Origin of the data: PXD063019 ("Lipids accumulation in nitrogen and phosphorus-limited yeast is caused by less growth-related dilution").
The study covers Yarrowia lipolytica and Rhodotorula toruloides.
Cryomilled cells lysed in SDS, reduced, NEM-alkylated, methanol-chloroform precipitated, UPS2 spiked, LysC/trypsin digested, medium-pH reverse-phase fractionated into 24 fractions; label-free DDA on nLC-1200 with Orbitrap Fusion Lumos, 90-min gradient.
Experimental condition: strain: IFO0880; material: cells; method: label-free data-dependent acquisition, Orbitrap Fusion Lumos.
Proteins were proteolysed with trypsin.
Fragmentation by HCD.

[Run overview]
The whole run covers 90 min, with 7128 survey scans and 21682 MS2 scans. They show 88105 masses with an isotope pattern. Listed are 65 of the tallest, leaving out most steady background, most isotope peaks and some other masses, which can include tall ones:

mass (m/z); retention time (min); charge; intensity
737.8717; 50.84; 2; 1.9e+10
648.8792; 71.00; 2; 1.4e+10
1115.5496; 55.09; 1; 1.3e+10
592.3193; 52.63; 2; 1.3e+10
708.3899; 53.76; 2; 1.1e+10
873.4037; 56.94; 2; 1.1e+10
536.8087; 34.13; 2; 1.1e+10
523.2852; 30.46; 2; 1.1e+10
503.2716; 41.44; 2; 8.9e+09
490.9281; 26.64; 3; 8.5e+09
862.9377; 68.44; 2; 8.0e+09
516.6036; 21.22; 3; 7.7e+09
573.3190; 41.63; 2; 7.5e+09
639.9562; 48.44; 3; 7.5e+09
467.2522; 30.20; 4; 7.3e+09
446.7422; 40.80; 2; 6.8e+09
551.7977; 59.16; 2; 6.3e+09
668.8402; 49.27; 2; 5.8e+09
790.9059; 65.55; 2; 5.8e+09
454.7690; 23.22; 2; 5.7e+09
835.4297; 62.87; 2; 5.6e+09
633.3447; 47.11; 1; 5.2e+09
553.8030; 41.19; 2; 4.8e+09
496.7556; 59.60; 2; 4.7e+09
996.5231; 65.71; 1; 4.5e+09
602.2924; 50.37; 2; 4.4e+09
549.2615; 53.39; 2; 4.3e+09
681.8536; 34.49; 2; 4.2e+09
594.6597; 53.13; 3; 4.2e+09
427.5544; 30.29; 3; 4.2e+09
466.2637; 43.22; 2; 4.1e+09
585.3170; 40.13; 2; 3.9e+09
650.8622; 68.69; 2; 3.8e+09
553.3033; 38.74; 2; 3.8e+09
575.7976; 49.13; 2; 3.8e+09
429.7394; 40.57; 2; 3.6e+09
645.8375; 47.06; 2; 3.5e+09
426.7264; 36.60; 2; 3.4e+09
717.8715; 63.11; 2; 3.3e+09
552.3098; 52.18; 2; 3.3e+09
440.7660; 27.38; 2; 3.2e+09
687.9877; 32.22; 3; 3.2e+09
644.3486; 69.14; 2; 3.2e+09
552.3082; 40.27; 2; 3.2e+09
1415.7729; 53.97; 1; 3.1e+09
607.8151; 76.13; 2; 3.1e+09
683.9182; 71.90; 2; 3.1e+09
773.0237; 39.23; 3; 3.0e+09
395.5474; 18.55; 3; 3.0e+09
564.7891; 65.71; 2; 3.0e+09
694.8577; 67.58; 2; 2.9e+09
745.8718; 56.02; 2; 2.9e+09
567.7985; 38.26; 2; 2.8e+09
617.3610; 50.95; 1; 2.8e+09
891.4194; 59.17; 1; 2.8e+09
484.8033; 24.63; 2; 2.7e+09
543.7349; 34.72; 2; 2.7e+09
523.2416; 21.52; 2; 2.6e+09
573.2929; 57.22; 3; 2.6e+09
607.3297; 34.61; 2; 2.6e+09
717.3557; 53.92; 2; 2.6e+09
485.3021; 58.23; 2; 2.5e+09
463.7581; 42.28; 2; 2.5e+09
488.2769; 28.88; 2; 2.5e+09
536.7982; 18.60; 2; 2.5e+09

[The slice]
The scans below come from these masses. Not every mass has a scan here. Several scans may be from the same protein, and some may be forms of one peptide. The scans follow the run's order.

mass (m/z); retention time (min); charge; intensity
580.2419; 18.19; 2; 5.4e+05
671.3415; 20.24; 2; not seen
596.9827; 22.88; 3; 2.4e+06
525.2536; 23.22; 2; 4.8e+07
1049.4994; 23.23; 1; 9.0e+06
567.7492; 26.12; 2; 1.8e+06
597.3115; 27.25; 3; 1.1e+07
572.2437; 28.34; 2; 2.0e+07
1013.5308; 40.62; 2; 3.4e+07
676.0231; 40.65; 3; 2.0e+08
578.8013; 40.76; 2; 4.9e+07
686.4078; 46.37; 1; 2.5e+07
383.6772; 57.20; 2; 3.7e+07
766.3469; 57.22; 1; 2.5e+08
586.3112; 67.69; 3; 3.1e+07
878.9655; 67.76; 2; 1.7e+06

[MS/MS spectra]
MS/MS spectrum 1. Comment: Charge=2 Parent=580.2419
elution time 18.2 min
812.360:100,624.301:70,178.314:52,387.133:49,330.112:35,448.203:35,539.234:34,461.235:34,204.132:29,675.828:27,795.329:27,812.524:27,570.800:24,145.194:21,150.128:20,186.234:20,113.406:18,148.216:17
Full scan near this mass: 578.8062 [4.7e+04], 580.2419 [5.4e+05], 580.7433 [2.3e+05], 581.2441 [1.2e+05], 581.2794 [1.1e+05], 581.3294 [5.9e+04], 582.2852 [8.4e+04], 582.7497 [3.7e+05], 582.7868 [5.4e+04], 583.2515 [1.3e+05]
Candidate: EAM[+15.9949]GMYEQGK (prob. 90%)
From: BY PROTMAP: gi|342321228|gb|EGU13163.1| Nucleoporin-interacting protein NIC96 [Rhodotorula glutinis ATCC 204091] (FGENESH: predicted gene_7.4, A0A0K3CFL4)
Labelled peaks:
812.360:100 y7+,624.301:70 y5+,178.314:52 none,387.133:49 b4-H2O+,330.112:35 b3-H2O+,448.203:35 none,539.234:34 none,461.235:34 y4+,204.132:29 y2+,675.828:27 none,795.329:27 y7-NH3+,812.524:27 none,570.800:24 none,145.194:21 none,150.128:20 none,186.234:20 none,113.406:18 none,148.216:17 none

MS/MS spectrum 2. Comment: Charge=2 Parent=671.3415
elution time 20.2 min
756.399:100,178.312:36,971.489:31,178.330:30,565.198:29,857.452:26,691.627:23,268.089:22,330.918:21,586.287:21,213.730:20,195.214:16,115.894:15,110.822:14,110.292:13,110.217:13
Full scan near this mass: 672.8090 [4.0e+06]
Candidate: IEQNTPAPASSAR (prob. 90%)
From: PapD-like protein (FGENESH: predicted gene_14.173, A0A0K3CPZ4)
Labelled peaks:
756.399:100 y8+,178.312:36 none,971.489:31 y10+,178.330:30 none,565.198:29 none,857.452:26 y9+,691.627:23 none,268.089:22 none,330.918:21 none,586.287:21 b5+,213.730:20 none,195.214:16 none,115.894:15 none,110.822:14 none,110.292:13 none,110.217:13 none

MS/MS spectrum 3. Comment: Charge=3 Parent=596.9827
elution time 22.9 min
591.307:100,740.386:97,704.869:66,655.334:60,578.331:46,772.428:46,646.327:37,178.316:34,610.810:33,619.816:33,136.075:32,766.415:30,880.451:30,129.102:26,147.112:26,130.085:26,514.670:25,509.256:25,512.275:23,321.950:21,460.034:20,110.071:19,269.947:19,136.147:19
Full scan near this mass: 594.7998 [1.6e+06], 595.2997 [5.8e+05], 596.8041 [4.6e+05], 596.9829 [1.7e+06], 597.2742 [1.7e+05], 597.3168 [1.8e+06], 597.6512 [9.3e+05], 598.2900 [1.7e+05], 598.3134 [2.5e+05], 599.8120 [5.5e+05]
Candidate: RTLTVSNHNQSAVAYK (prob. 99%)
From: PapD-like protein (FGENESH: predicted gene_14.173, A0A0K3CPZ4)
Labelled peaks:
591.307:100 parent-NH3+++,740.386:97 b14++,704.869:66 b13++,655.334:60 b12++,578.331:46 none,772.428:46 b7+,646.327:37 b12-H2O++,178.316:34 none,610.810:33 b11-H2O++,619.816:33 b11++,136.075:32 imm Y,766.415:30 y7+,880.451:30 y8+,129.102:26 y1-H2O+,147.112:26 y1+,130.085:26 y1-NH3+,514.670:25 none,509.256:25 y9++,512.275:23 b9++,321.950:21 none,460.034:20 none,110.071:19 imm H,269.947:19 none,136.147:19 none

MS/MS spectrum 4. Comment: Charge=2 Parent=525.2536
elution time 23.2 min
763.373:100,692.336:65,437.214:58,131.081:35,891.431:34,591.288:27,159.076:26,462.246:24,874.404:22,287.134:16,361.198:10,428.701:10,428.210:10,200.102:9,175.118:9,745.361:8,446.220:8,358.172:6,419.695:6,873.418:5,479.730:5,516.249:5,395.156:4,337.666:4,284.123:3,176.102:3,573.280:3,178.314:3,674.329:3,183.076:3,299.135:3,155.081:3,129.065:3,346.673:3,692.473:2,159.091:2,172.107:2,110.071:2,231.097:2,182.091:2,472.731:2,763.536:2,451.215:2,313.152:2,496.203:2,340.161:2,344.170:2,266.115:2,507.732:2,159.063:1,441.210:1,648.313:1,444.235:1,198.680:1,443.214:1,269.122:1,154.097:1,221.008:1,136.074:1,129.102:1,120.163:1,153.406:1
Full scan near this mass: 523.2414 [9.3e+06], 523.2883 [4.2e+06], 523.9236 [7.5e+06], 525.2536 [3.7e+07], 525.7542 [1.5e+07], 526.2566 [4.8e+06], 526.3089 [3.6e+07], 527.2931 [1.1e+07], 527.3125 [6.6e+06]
Candidate: SAQATETWR (prob. 99%)
From: BY PROTMAP: gi|342321228|gb|EGU13163.1| Nucleoporin-interacting protein NIC96 [Rhodotorula glutinis ATCC 204091] (FGENESH: predicted gene_7.4, A0A0K3CFL4)
Labelled peaks:
763.373:100 y6+,692.336:65 y5+,437.214:58 y7-H2O++,131.081:35 a2+,891.431:34 y7+,591.288:27 y4+,159.076:26 b2+,462.246:24 y3+,874.404:22 y7-NH3+,287.134:16 b3+,361.198:10 y2+,428.701:10 none,428.210:10 none,200.102:9 int AQ,175.118:9 y1+,745.361:8 y6-H2O+,446.220:8 y7++,358.172:6 b4+,419.695:6 none,873.418:5 y7-H2O+,479.730:5 none,516.249:5 parent-H2O++,395.156:4 none,337.666:4 y5-H2O++,284.123:3 none,176.102:3 none,573.280:3 y4-H2O+,178.314:3 none,674.329:3 y5-H2O+,183.076:3 none,299.135:3 none,155.081:3 none,129.065:3 none,346.673:3 y5++,692.473:2 none,159.091:2 imm W,172.107:2 int AQ-CO,110.071:2 none,231.097:2 int TE,182.091:2 none,472.731:2 y8-H2O++,763.536:2 none,451.215:2 none,313.152:2 none,496.203:2 none,340.161:2 b4-H2O+,344.170:2 y2-NH3+,266.115:2 none,507.732:2 none,159.063:1 none,441.210:1 b5-H2O+,648.313:1 none,444.235:1 y3-H2O+,198.680:1 none,443.214:1 none,269.122:1 b3-H2O+,154.097:1 none,221.008:1 none,136.074:1 none,129.102:1 none,120.163:1 none,153.406:1 none

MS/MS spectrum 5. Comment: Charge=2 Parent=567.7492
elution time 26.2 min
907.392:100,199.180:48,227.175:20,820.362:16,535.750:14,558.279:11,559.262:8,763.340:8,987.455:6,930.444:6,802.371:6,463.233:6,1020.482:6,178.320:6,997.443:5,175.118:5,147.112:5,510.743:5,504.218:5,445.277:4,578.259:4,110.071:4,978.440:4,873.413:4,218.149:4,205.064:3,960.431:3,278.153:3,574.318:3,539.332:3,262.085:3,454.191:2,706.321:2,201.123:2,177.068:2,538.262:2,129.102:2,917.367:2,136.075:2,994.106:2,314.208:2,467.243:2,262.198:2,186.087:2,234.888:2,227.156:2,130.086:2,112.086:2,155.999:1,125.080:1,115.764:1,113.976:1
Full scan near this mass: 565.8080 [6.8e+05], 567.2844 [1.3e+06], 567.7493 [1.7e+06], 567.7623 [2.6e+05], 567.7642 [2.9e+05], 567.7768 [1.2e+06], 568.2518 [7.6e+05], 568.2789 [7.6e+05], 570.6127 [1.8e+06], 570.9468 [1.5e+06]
Candidate: M[+15.9949]GGAC[+125.0477]EVQAK (prob. 90%)
From: RHTO0S13e01882g1_1 (RHTO0S_13e01882g, A0A061BA26)
Labelled peaks:
907.392:100 none,199.180:48 none,227.175:20 none,820.362:16 none,535.750:14 parent-CH4SO++,558.279:11 none,559.262:8 none,763.340:8 none,987.455:6 y9+,930.444:6 none,802.371:6 y6+,463.233:6 none,1020.482:6 none,178.320:6 none,997.443:5 none,175.118:5 none,147.112:5 y1+,510.743:5 none,504.218:5 none,445.277:4 y4+,578.259:4 none,110.071:4 none,978.440:4 none,873.413:4 y7+,218.149:4 y2+,205.064:3 b2+,960.431:3 none,278.153:3 none,574.318:3 y5+,539.332:3 none,262.085:3 b3+,454.191:2 none,706.321:2 none,201.123:2 y2-NH3+,177.068:2 a2+,538.262:2 none,129.102:2 y1-H2O+,917.367:2 none,136.075:2 none,994.106:2 none,314.208:2 none,467.243:2 none,262.198:2 none,186.087:2 none,234.888:2 none,227.156:2 none,130.086:2 y1-NH3+,112.086:2 none,155.999:1 none,125.080:1 none,115.764:1 none,113.976:1 none

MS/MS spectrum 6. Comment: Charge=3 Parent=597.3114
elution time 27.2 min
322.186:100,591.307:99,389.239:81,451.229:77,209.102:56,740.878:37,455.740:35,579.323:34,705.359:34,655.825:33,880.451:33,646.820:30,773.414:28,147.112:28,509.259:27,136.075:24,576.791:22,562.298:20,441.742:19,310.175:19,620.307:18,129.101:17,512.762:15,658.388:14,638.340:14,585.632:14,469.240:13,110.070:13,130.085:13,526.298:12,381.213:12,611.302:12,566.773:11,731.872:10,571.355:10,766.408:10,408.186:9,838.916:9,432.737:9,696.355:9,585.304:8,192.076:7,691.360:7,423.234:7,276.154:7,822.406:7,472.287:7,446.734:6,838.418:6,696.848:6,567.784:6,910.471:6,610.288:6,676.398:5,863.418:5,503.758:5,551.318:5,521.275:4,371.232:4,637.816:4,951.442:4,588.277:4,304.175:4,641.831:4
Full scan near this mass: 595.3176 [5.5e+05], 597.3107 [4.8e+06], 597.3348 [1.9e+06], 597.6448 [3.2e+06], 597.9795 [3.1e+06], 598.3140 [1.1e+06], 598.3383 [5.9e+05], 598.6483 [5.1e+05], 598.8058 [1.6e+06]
Against scan 3, the neutral mass is about 0.99 Da heavier. Shared peaks include that scan's y1+, y7+, y8+ and y9++. Shifted by that mass, divided by the ion's charge: scan 3's b7+ to 773.414, b9++ to 512.762, b11++ to 620.307, b12++ to 655.825, b13++ to 705.359.
Candidate: RTLTVSN[+0.9840]HNQSAVAYK (prob. 99%)
From: PapD-like protein (FGENESH: predicted gene_14.173, A0A0K3CPZ4)
Labelled peaks:
322.186:100 none,591.307:99 parent-H2O+++,389.239:81 none,451.229:77 none,209.102:56 none,740.878:37 b14++,455.740:35 b8++,579.323:34 none,705.359:34 b13++,655.825:33 b12++,880.451:33 y8+,646.820:30 b12-H2O++,773.414:28 b7+,147.112:28 y1+,509.259:27 y9++,136.075:24 imm Y,576.791:22 b10++,562.298:20 none,441.742:19 none,310.175:19 y2+,620.307:18 b11++,129.101:17 y1-H2O+,512.762:15 b9++,658.388:14 b6+,638.340:14 none,585.632:14 none,469.240:13 none,110.070:13 imm H,130.085:13 y1-NH3+,526.298:12 none,381.213:12 y3+,611.302:12 b11-H2O++,566.773:11 y10++,731.872:10 b14-H2O++,571.355:10 b5+,766.408:10 y7+,408.186:9 none,838.916:9 none,432.737:9 none,696.355:9 b13-H2O++,585.304:8 none,192.076:7 none,691.360:7 none,423.234:7 none,276.154:7 none,822.406:7 b15++,472.287:7 b4+,446.734:6 b8-H2O++,838.418:6 none,696.848:6 b13-NH3++,567.784:6 b10-H2O++,910.471:6 b8+,610.288:6 y11++,676.398:5 none,863.418:5 y8-NH3+,503.758:5 b9-H2O++,551.318:5 y5+,521.275:4 none,371.232:4 none,637.816:4 none,951.442:4 none,588.277:4 none,304.175:4 none,641.831:4 none

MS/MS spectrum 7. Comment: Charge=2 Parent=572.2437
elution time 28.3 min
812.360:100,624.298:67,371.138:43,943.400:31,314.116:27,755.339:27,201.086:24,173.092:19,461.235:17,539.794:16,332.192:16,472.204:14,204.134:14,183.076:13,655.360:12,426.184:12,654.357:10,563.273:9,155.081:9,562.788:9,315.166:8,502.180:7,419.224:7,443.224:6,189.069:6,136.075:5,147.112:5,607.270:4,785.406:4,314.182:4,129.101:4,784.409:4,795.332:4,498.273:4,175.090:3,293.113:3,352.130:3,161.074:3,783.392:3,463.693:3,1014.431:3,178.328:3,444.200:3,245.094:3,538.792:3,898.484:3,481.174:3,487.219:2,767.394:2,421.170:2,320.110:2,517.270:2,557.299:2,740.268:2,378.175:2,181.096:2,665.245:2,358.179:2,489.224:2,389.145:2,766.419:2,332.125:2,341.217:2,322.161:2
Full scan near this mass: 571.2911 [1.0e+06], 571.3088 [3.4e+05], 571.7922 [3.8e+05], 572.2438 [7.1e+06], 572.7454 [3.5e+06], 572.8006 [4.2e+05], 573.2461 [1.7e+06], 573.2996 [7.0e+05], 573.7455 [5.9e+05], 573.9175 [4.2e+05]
Relative to scan 1, this peptide measures about 16.00 Da lighter. Shared peaks include scan 1's y2+, y4+, y5+ and y7+.
Candidate: EAMGMYEQGK (prob. 99%)
From: BY PROTMAP: gi|342321228|gb|EGU13163.1| Nucleoporin-interacting protein NIC96 [Rhodotorula glutinis ATCC 204091] (FGENESH: predicted gene_7.4, A0A0K3CFL4)
Labelled peaks:
812.360:100 y7+,624.298:67 y5+,371.138:43 b4-H2O+,943.400:31 y8+,314.116:27 b3-H2O+,755.339:27 y6+,201.086:24 b2+,173.092:19 a2+,461.235:17 y4+,539.794:16 none,332.192:16 y3+,472.204:14 y8++,204.134:14 y2+,183.076:13 b2-H2O+,655.360:12 none,426.184:12 none,654.357:10 none,563.273:9 none,155.081:9 none,562.788:9 none,315.166:8 y3-NH3+,502.180:7 b5-H2O+,419.224:7 none,443.224:6 y4-H2O+,189.069:6 int MG,136.075:5 imm Y,147.112:5 y1+,607.270:4 y5-NH3+,785.406:4 none,314.182:4 y3-H2O+,129.101:4 y1-H2O+,784.409:4 none,795.332:4 y7-NH3+,498.273:4 none,175.090:3 none,293.113:3 int YE,352.130:3 int GMY,161.074:3 int MG-CO,783.392:3 none,463.693:3 y8-NH3++,1014.431:3 y9+,178.328:3 none,444.200:3 none,245.094:3 none,538.792:3 none,898.484:3 none,481.174:3 int GMYE,487.219:2 none,767.394:2 none,421.170:2 int YEQ,320.110:2 int MGM,517.270:2 none,557.299:2 none,740.268:2 none,378.175:2 y6++,181.096:2 none,665.245:2 b6-H2O+,358.179:2 none,489.224:2 none,389.145:2 b4+,766.419:2 none,332.125:2 b3+,341.217:2 none,322.161:2 none

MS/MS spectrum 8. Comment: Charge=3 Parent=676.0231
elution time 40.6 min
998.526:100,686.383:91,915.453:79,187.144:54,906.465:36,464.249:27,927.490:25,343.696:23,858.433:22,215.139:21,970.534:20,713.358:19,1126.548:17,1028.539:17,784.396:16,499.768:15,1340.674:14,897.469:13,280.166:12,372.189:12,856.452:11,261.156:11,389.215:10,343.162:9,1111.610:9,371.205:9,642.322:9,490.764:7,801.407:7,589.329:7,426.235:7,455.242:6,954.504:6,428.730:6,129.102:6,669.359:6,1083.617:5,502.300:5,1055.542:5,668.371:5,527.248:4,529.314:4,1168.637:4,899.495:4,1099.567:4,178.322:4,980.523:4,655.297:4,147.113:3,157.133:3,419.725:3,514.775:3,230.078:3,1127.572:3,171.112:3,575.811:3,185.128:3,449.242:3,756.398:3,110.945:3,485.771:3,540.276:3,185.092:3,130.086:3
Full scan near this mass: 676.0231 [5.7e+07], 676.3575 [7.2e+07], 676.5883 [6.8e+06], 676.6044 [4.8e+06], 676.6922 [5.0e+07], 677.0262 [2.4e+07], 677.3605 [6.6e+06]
Candidate: TLASRPTEAALGGDPSIQNK (prob. 99%)
From: BY PROTMAP: gi|342321228|gb|EGU13163.1| Nucleoporin-interacting protein NIC96 [Rhodotorula glutinis ATCC 204091] (FGENESH: predicted gene_7.4, A0A0K3CFL4)
Labelled peaks:
998.526:100 b10+,686.383:91 y6+,915.453:79 y9+,187.144:54 a2+,906.465:36 y18++,464.249:27 b9++,927.490:25 b9+,343.696:23 y6++,858.433:22 y8+,215.139:21 b2+,970.534:20 a10+,713.358:19 none,1126.548:17 none,1028.539:17 y10+,784.396:16 none,499.768:15 b10++,1340.674:14 b14+,897.469:13 y18-H2O++,280.166:12 none,372.189:12 y3-NH3+,856.452:11 b8+,261.156:11 y2+,389.215:10 y3+,343.162:9 int LGGD,1111.610:9 b11+,371.205:9 y3-H2O+,642.322:9 none,490.764:7 b10-H2O++,801.407:7 y7+,589.329:7 y5+,426.235:7 int PSIQ,455.242:6 b9-H2O++,954.504:6 y19-NH3++,428.730:6 b8++,129.102:6 y1-H2O+,669.359:6 y6-NH3+,1083.617:5 a11+,502.300:5 y4+,1055.542:5 none,668.371:5 y6-H2O+,527.248:4 none,529.314:4 b5+,1168.637:4 b12+,899.495:4 a9+,1099.567:4 y11+,178.322:4 none,980.523:4 b10-H2O+,655.297:4 none,147.113:3 y1+,157.133:3 int LA-CO,419.725:3 b8-H2O++,514.775:3 y10++,230.078:3 int GGD,1127.572:3 none,171.112:3 int LG,575.811:3 b12-H2O++,185.128:3 int LA,449.242:3 none,756.398:3 none,110.945:3 none,485.771:3 none,540.276:3 int PSIQN,185.092:3 int PS,130.086:3 y1-NH3+

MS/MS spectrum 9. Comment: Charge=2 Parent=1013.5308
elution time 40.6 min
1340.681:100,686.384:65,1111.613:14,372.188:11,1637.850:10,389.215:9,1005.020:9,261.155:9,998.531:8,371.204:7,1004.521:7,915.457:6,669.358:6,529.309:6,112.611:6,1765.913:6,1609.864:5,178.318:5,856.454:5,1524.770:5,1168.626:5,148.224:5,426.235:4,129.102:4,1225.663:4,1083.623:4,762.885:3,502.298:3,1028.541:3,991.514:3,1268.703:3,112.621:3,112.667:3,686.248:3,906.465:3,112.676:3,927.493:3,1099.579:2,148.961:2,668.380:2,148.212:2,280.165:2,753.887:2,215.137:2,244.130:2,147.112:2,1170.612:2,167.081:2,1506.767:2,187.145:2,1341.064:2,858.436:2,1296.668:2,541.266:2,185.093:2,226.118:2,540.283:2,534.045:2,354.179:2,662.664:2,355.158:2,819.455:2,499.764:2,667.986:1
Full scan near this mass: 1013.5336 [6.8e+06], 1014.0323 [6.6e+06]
Same neutral mass as scan 8, in a different charge state and at about the same time. Shared peaks include scan 8's y3+, y4+, y6+, y8+, y9+, y10+, y11+ and y18++.
Candidate: TLASRPTEAALGGDPSIQNK (prob. 99%)
From: BY PROTMAP: gi|342321228|gb|EGU13163.1| Nucleoporin-interacting protein NIC96 [Rhodotorula glutinis ATCC 204091] (FGENESH: predicted gene_7.4, A0A0K3CFL4)
Labelled peaks:
1340.681:100 b14+,686.384:65 y6+,1111.613:14 b11+,372.188:11 y3-NH3+,1637.850:10 b17+,389.215:9 y3+,1005.020:9 parent-NH3++,261.155:9 y2+,998.531:8 b10+,371.204:7 y3-H2O+,1004.521:7 parent-H2O++,915.457:6 y9+,669.358:6 y6-NH3+,529.309:6 b5+,112.611:6 none,1765.913:6 b18+,1609.864:5 a17+,178.318:5 none,856.454:5 b8+,1524.770:5 b16+,1168.626:5 b12+,148.224:5 none,426.235:4 int PSIQ,129.102:4 y1-H2O+,1225.663:4 b13+,1083.623:4 a11+,762.885:3 b16++,502.298:3 y4+,1028.541:3 y10+,991.514:3 none,1268.703:3 none,112.621:3 none,112.667:3 none,686.248:3 none,906.465:3 y18++,112.676:3 none,927.493:3 b9+,1099.579:2 y11+,148.961:2 none,668.380:2 y6-H2O+,148.212:2 none,280.165:2 none,753.887:2 b16-H2O++,215.137:2 b2+,244.130:2 y2-NH3+,147.112:2 y1+,1170.612:2 y12+,167.081:2 int PS-H2O,1506.767:2 b16-H2O+,187.145:2 a2+,1341.064:2 none,858.436:2 y8+,1296.668:2 none,541.266:2 none,185.093:2 int PS,226.118:2 none,540.283:2 none,534.045:2 none,354.179:2 none,662.664:2 none,355.158:2 none,819.455:2 none,499.764:2 b10++,667.986:1 none

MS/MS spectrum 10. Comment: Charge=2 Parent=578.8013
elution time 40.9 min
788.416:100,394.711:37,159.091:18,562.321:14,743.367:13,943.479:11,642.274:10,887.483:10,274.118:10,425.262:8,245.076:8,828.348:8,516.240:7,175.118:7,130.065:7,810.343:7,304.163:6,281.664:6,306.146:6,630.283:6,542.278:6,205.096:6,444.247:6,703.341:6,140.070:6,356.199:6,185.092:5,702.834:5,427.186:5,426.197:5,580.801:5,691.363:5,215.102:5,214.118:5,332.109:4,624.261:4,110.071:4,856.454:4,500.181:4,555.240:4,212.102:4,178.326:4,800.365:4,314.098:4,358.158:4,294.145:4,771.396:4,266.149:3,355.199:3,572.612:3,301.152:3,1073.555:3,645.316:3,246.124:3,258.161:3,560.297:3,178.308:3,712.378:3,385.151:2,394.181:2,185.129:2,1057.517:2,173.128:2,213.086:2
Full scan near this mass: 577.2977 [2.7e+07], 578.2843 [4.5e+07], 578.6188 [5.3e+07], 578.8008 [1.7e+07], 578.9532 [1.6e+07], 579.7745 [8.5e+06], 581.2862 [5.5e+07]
Candidate: VNSLLNPDER (prob. 90%)
From: BY PROTMAP: gi|342321228|gb|EGU13163.1| Nucleoporin-interacting protein NIC96 [Rhodotorula glutinis ATCC 204091] (FGENESH: predicted gene_7.4, A0A0K3CFL4)
Labelled peaks:
788.416:100 none,394.711:37 none,159.091:18 none,562.321:14 none,743.367:13 y6+,943.479:11 y8+,642.274:10 none,887.483:10 none,274.118:10 none,425.262:8 none,245.076:8 none,828.348:8 none,516.240:7 y4+,175.118:7 y1+,130.065:7 none,810.343:7 none,304.163:6 y2+,281.664:6 none,306.146:6 none,630.283:6 y5+,542.278:6 none,205.096:6 none,444.247:6 none,703.341:6 none,140.070:6 none,356.199:6 none,185.092:5 none,702.834:5 none,427.186:5 none,426.197:5 none,580.801:5 none,691.363:5 none,215.102:5 none,214.118:5 b2+,332.109:4 none,624.261:4 none,110.071:4 none,856.454:4 y7+,500.181:4 none,555.240:4 none,212.102:4 none,178.326:4 none,800.365:4 none,314.098:4 none,358.158:4 none,294.145:4 none,771.396:4 none,266.149:3 none,355.199:3 none,572.612:3 none,301.152:3 b3+,1073.555:3 none,645.316:3 none,246.124:3 none,258.161:3 none,560.297:3 none,178.308:3 none,712.378:3 none,385.151:2 none,394.181:2 none,185.129:2 none,1057.517:2 y9+,173.128:2 none,213.086:2 none

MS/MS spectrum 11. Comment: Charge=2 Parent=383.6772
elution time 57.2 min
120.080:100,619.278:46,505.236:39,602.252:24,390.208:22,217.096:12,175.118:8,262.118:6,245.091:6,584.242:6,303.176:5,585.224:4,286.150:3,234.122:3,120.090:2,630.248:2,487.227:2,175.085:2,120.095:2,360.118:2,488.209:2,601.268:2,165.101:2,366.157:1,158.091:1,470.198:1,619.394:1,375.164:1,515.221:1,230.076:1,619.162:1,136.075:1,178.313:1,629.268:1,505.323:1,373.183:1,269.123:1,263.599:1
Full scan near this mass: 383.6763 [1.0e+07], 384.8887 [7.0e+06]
Candidate: FGGDQSR (prob. 85%) or FGGDSQR (prob. 10%)
Two adjacent residues could be the other way round.
From: BY PROTMAP: gi|342321228|gb|EGU13163.1| Nucleoporin-interacting protein NIC96 [Rhodotorula glutinis ATCC 204091] (FGENESH: predicted gene_7.4, A0A0K3CFL4)
Labelled peaks, assuming the first:
120.080:100 imm F,619.278:46 y6+,505.236:39 y4+,602.252:24 y6-NH3+,390.208:22 y3+,217.096:12 none,175.118:8 y1+,262.118:6 b3+,245.091:6 none,584.242:6 none,303.176:5 none,585.224:4 none,286.150:3 none,234.122:3 a3+,120.090:2 none,630.248:2 none,487.227:2 y4-H2O+,175.085:2 none,120.095:2 none,360.118:2 none,488.209:2 y4-NH3+,601.268:2 y6-H2O+,165.101:2 none,366.157:1 none,158.091:1 y1-NH3+,470.198:1 none,619.394:1 none,375.164:1 parent-NH3++,515.221:1 none,230.076:1 int GGD,619.162:1 none,136.075:1 none,178.313:1 none,629.268:1 none,505.323:1 none,373.183:1 y3-NH3+,269.123:1 none,263.599:1 none

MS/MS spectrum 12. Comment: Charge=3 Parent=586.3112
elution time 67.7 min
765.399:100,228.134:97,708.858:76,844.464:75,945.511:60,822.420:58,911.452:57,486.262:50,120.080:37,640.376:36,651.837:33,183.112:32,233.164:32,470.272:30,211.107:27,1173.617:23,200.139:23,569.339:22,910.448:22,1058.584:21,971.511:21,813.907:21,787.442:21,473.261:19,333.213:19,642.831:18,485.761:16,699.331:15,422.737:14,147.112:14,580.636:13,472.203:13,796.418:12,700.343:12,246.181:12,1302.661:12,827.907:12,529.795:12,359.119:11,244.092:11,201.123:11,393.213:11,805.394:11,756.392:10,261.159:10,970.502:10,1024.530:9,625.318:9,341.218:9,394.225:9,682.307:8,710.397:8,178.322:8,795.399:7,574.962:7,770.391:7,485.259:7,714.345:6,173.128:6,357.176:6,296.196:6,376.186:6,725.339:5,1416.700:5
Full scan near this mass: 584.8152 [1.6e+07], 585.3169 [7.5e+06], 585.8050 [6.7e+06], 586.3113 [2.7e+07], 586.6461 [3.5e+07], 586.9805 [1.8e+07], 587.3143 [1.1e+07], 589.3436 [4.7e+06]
Candidate: LNLNEDLTGFAVHSVK (prob. 99%)
From: Monopolin complex subunit Csm1/Pcs1 C-terminal domain-containing protein (AAT19DRAFT_15743, A0A2T0A4T9)
Labelled peaks:
765.399:100 y14++,228.134:97 b2+,708.858:76 y13++,844.464:75 y8+,945.511:60 y9+,822.420:58 y15++,911.452:57 none,486.262:50 none,120.080:37 imm F,640.376:36 y6+,651.837:33 y12++,183.112:32 none,233.164:32 none,470.272:30 y4+,211.107:27 b2-NH3+,1173.617:23 y11+,200.139:23 a2+,569.339:22 y5+,910.448:22 none,1058.584:21 none,971.511:21 none,813.907:21 y15-NH3++,787.442:21 y7+,473.261:19 y9++,333.213:19 y3+,642.831:18 y12-H2O++,485.761:16 none,699.331:15 b6+,422.737:14 y8++,147.112:14 y1+,580.636:13 parent-NH3+++,472.203:13 int LNED,796.418:12 none,700.343:12 y13-NH3++,246.181:12 y2+,1302.661:12 y12+,827.907:12 none,529.795:12 none,359.119:11 int NED,244.092:11 int NE,201.123:11 none,393.213:11 none,805.394:11 none,756.392:10 none,261.159:10 none,970.502:10 none,1024.530:9 none,625.318:9 none,341.218:9 b3+,394.225:9 y7++,682.307:8 b6-NH3+,710.397:8 none,178.322:8 none,795.399:7 none,574.962:7 none,770.391:7 none,485.259:7 none,714.345:6 none,173.128:6 none,357.176:6 int LNE,296.196:6 none,376.186:6 none,725.339:5 none,1416.700:5 y13+

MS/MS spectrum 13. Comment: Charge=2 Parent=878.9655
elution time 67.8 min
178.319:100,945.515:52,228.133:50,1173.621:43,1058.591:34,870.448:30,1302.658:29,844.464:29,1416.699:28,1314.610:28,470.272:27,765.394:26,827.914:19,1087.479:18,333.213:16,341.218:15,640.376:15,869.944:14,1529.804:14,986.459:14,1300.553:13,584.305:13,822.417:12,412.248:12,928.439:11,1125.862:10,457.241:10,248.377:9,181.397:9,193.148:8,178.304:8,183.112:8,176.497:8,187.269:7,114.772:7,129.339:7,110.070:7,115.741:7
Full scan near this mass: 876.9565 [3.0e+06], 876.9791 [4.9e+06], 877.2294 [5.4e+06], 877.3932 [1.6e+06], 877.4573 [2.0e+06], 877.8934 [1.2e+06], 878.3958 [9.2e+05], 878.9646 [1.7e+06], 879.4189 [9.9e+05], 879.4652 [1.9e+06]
The same neutral mass as scan 12, at another charge and at about the same time. Recurring here: scan 12's y6+, y8+, y9+, y11+, y12+, y13+, y14++ and y15++.
Candidate: LNLNEDLTGFAVHSVK (prob. 99%)
From: Monopolin complex subunit Csm1/Pcs1 C-terminal domain-containing protein (AAT19DRAFT_15743, A0A2T0A4T9)
Labelled peaks:
178.319:100 none,945.515:52 y9+,228.133:50 b2+,1173.621:43 y11+,1058.591:34 y10+,870.448:30 parent-NH3++,1302.658:29 y12+,844.464:29 y8+,1416.699:28 y13+,1314.610:28 none,470.272:27 y4+,765.394:26 y14++,827.914:19 none,1087.479:18 none,333.213:16 y3+,341.218:15 b3+,640.376:15 y6+,869.944:14 parent-H2O++,1529.804:14 y14+,986.459:14 none,1300.553:13 none,584.305:13 b5+,822.417:12 y15++,412.248:12 none,928.439:11 none,1125.862:10 none,457.241:10 none,248.377:9 none,181.397:9 none,193.148:8 none,178.304:8 none,183.112:8 none,176.497:8 none,187.269:7 none,114.772:7 none,129.339:7 none,110.070:7 imm H,115.741:7 none

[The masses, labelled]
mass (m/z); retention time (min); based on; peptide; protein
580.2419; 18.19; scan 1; EAM[+15.9949]GMYEQGK; BY PROTMAP: gi|342321228|gb|EGU13163.1| Nucleoporin-interacting protein NIC96 [Rhodotorula glutinis ATCC 204091] (A0A0K3CFL4)
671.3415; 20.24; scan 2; IEQNTPAPASSAR; PapD-like protein (A0A0K3CPZ4)
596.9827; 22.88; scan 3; RTLTVSNHNQSAVAYK; PapD-like protein (A0A0K3CPZ4)
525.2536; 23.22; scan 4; SAQATETWR; BY PROTMAP: gi|342321228|gb|EGU13163.1| Nucleoporin-interacting protein NIC96 [Rhodotorula glutinis ATCC 204091] (A0A0K3CFL4)
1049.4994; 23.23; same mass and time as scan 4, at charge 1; SAQATETWR; BY PROTMAP: gi|342321228|gb|EGU13163.1| Nucleoporin-interacting protein NIC96 [Rhodotorula glutinis ATCC 204091] (A0A0K3CFL4)
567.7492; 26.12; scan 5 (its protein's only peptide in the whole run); M[+15.9949]GGAC[+125.0477]EVQAK; RHTO0S13e01882g1_1 (A0A061BA26) (rests on one peptide)
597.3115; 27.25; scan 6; RTLTVSN[+0.9840]HNQSAVAYK; PapD-like protein (A0A0K3CPZ4)
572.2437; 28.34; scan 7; EAMGMYEQGK; BY PROTMAP: gi|342321228|gb|EGU13163.1| Nucleoporin-interacting protein NIC96 [Rhodotorula glutinis ATCC 204091] (A0A0K3CFL4)
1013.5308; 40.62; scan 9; TLASRPTEAALGGDPSIQNK; BY PROTMAP: gi|342321228|gb|EGU13163.1| Nucleoporin-interacting protein NIC96 [Rhodotorula glutinis ATCC 204091] (A0A0K3CFL4)
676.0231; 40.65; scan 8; TLASRPTEAALGGDPSIQNK; BY PROTMAP: gi|342321228|gb|EGU13163.1| Nucleoporin-interacting protein NIC96 [Rhodotorula glutinis ATCC 204091] (A0A0K3CFL4)
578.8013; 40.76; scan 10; VNSLLNPDER; BY PROTMAP: gi|342321228|gb|EGU13163.1| Nucleoporin-interacting protein NIC96 [Rhodotorula glutinis ATCC 204091] (A0A0K3CFL4)
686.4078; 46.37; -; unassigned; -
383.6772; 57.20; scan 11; FGGDQSR; BY PROTMAP: gi|342321228|gb|EGU13163.1| Nucleoporin-interacting protein NIC96 [Rhodotorula glutinis ATCC 204091] (A0A0K3CFL4)
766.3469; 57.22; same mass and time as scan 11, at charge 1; FGGDQSR; BY PROTMAP: gi|342321228|gb|EGU13163.1| Nucleoporin-interacting protein NIC96 [Rhodotorula glutinis ATCC 204091] (A0A0K3CFL4)
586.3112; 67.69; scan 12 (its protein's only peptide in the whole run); LNLNEDLTGFAVHSVK; Monopolin complex subunit Csm1/Pcs1 C-terminal domain-containing protein (A0A2T0A4T9) (rests on one peptide)
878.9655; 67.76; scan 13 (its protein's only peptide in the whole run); LNLNEDLTGFAVHSVK; Monopolin complex subunit Csm1/Pcs1 C-terminal domain-containing protein (A0A2T0A4T9) (rests on one peptide)

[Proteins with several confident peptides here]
- Scans 1, 4, 7, 8, 9, 10 and 11: 5 peptides of BY PROTMAP: gi|342321228|gb|EGU13163.1| Nucleoporin-interacting protein NIC96 [Rhodotorula glutinis ATCC 204091] (FGENESH: predicted gene_7.4, A0A0K3CFL4). These scans cover residues 120-129, 1085-1093, 1159-1178, 1633-1642 and 1706-1712 of its 1753 residues.
- Scans 2, 3 and 6: 2 peptides of PapD-like protein (FGENESH: predicted gene_14.173, A0A0K3CPZ4). These scans cover residues 23-38 and 241-253 of its 352 residues.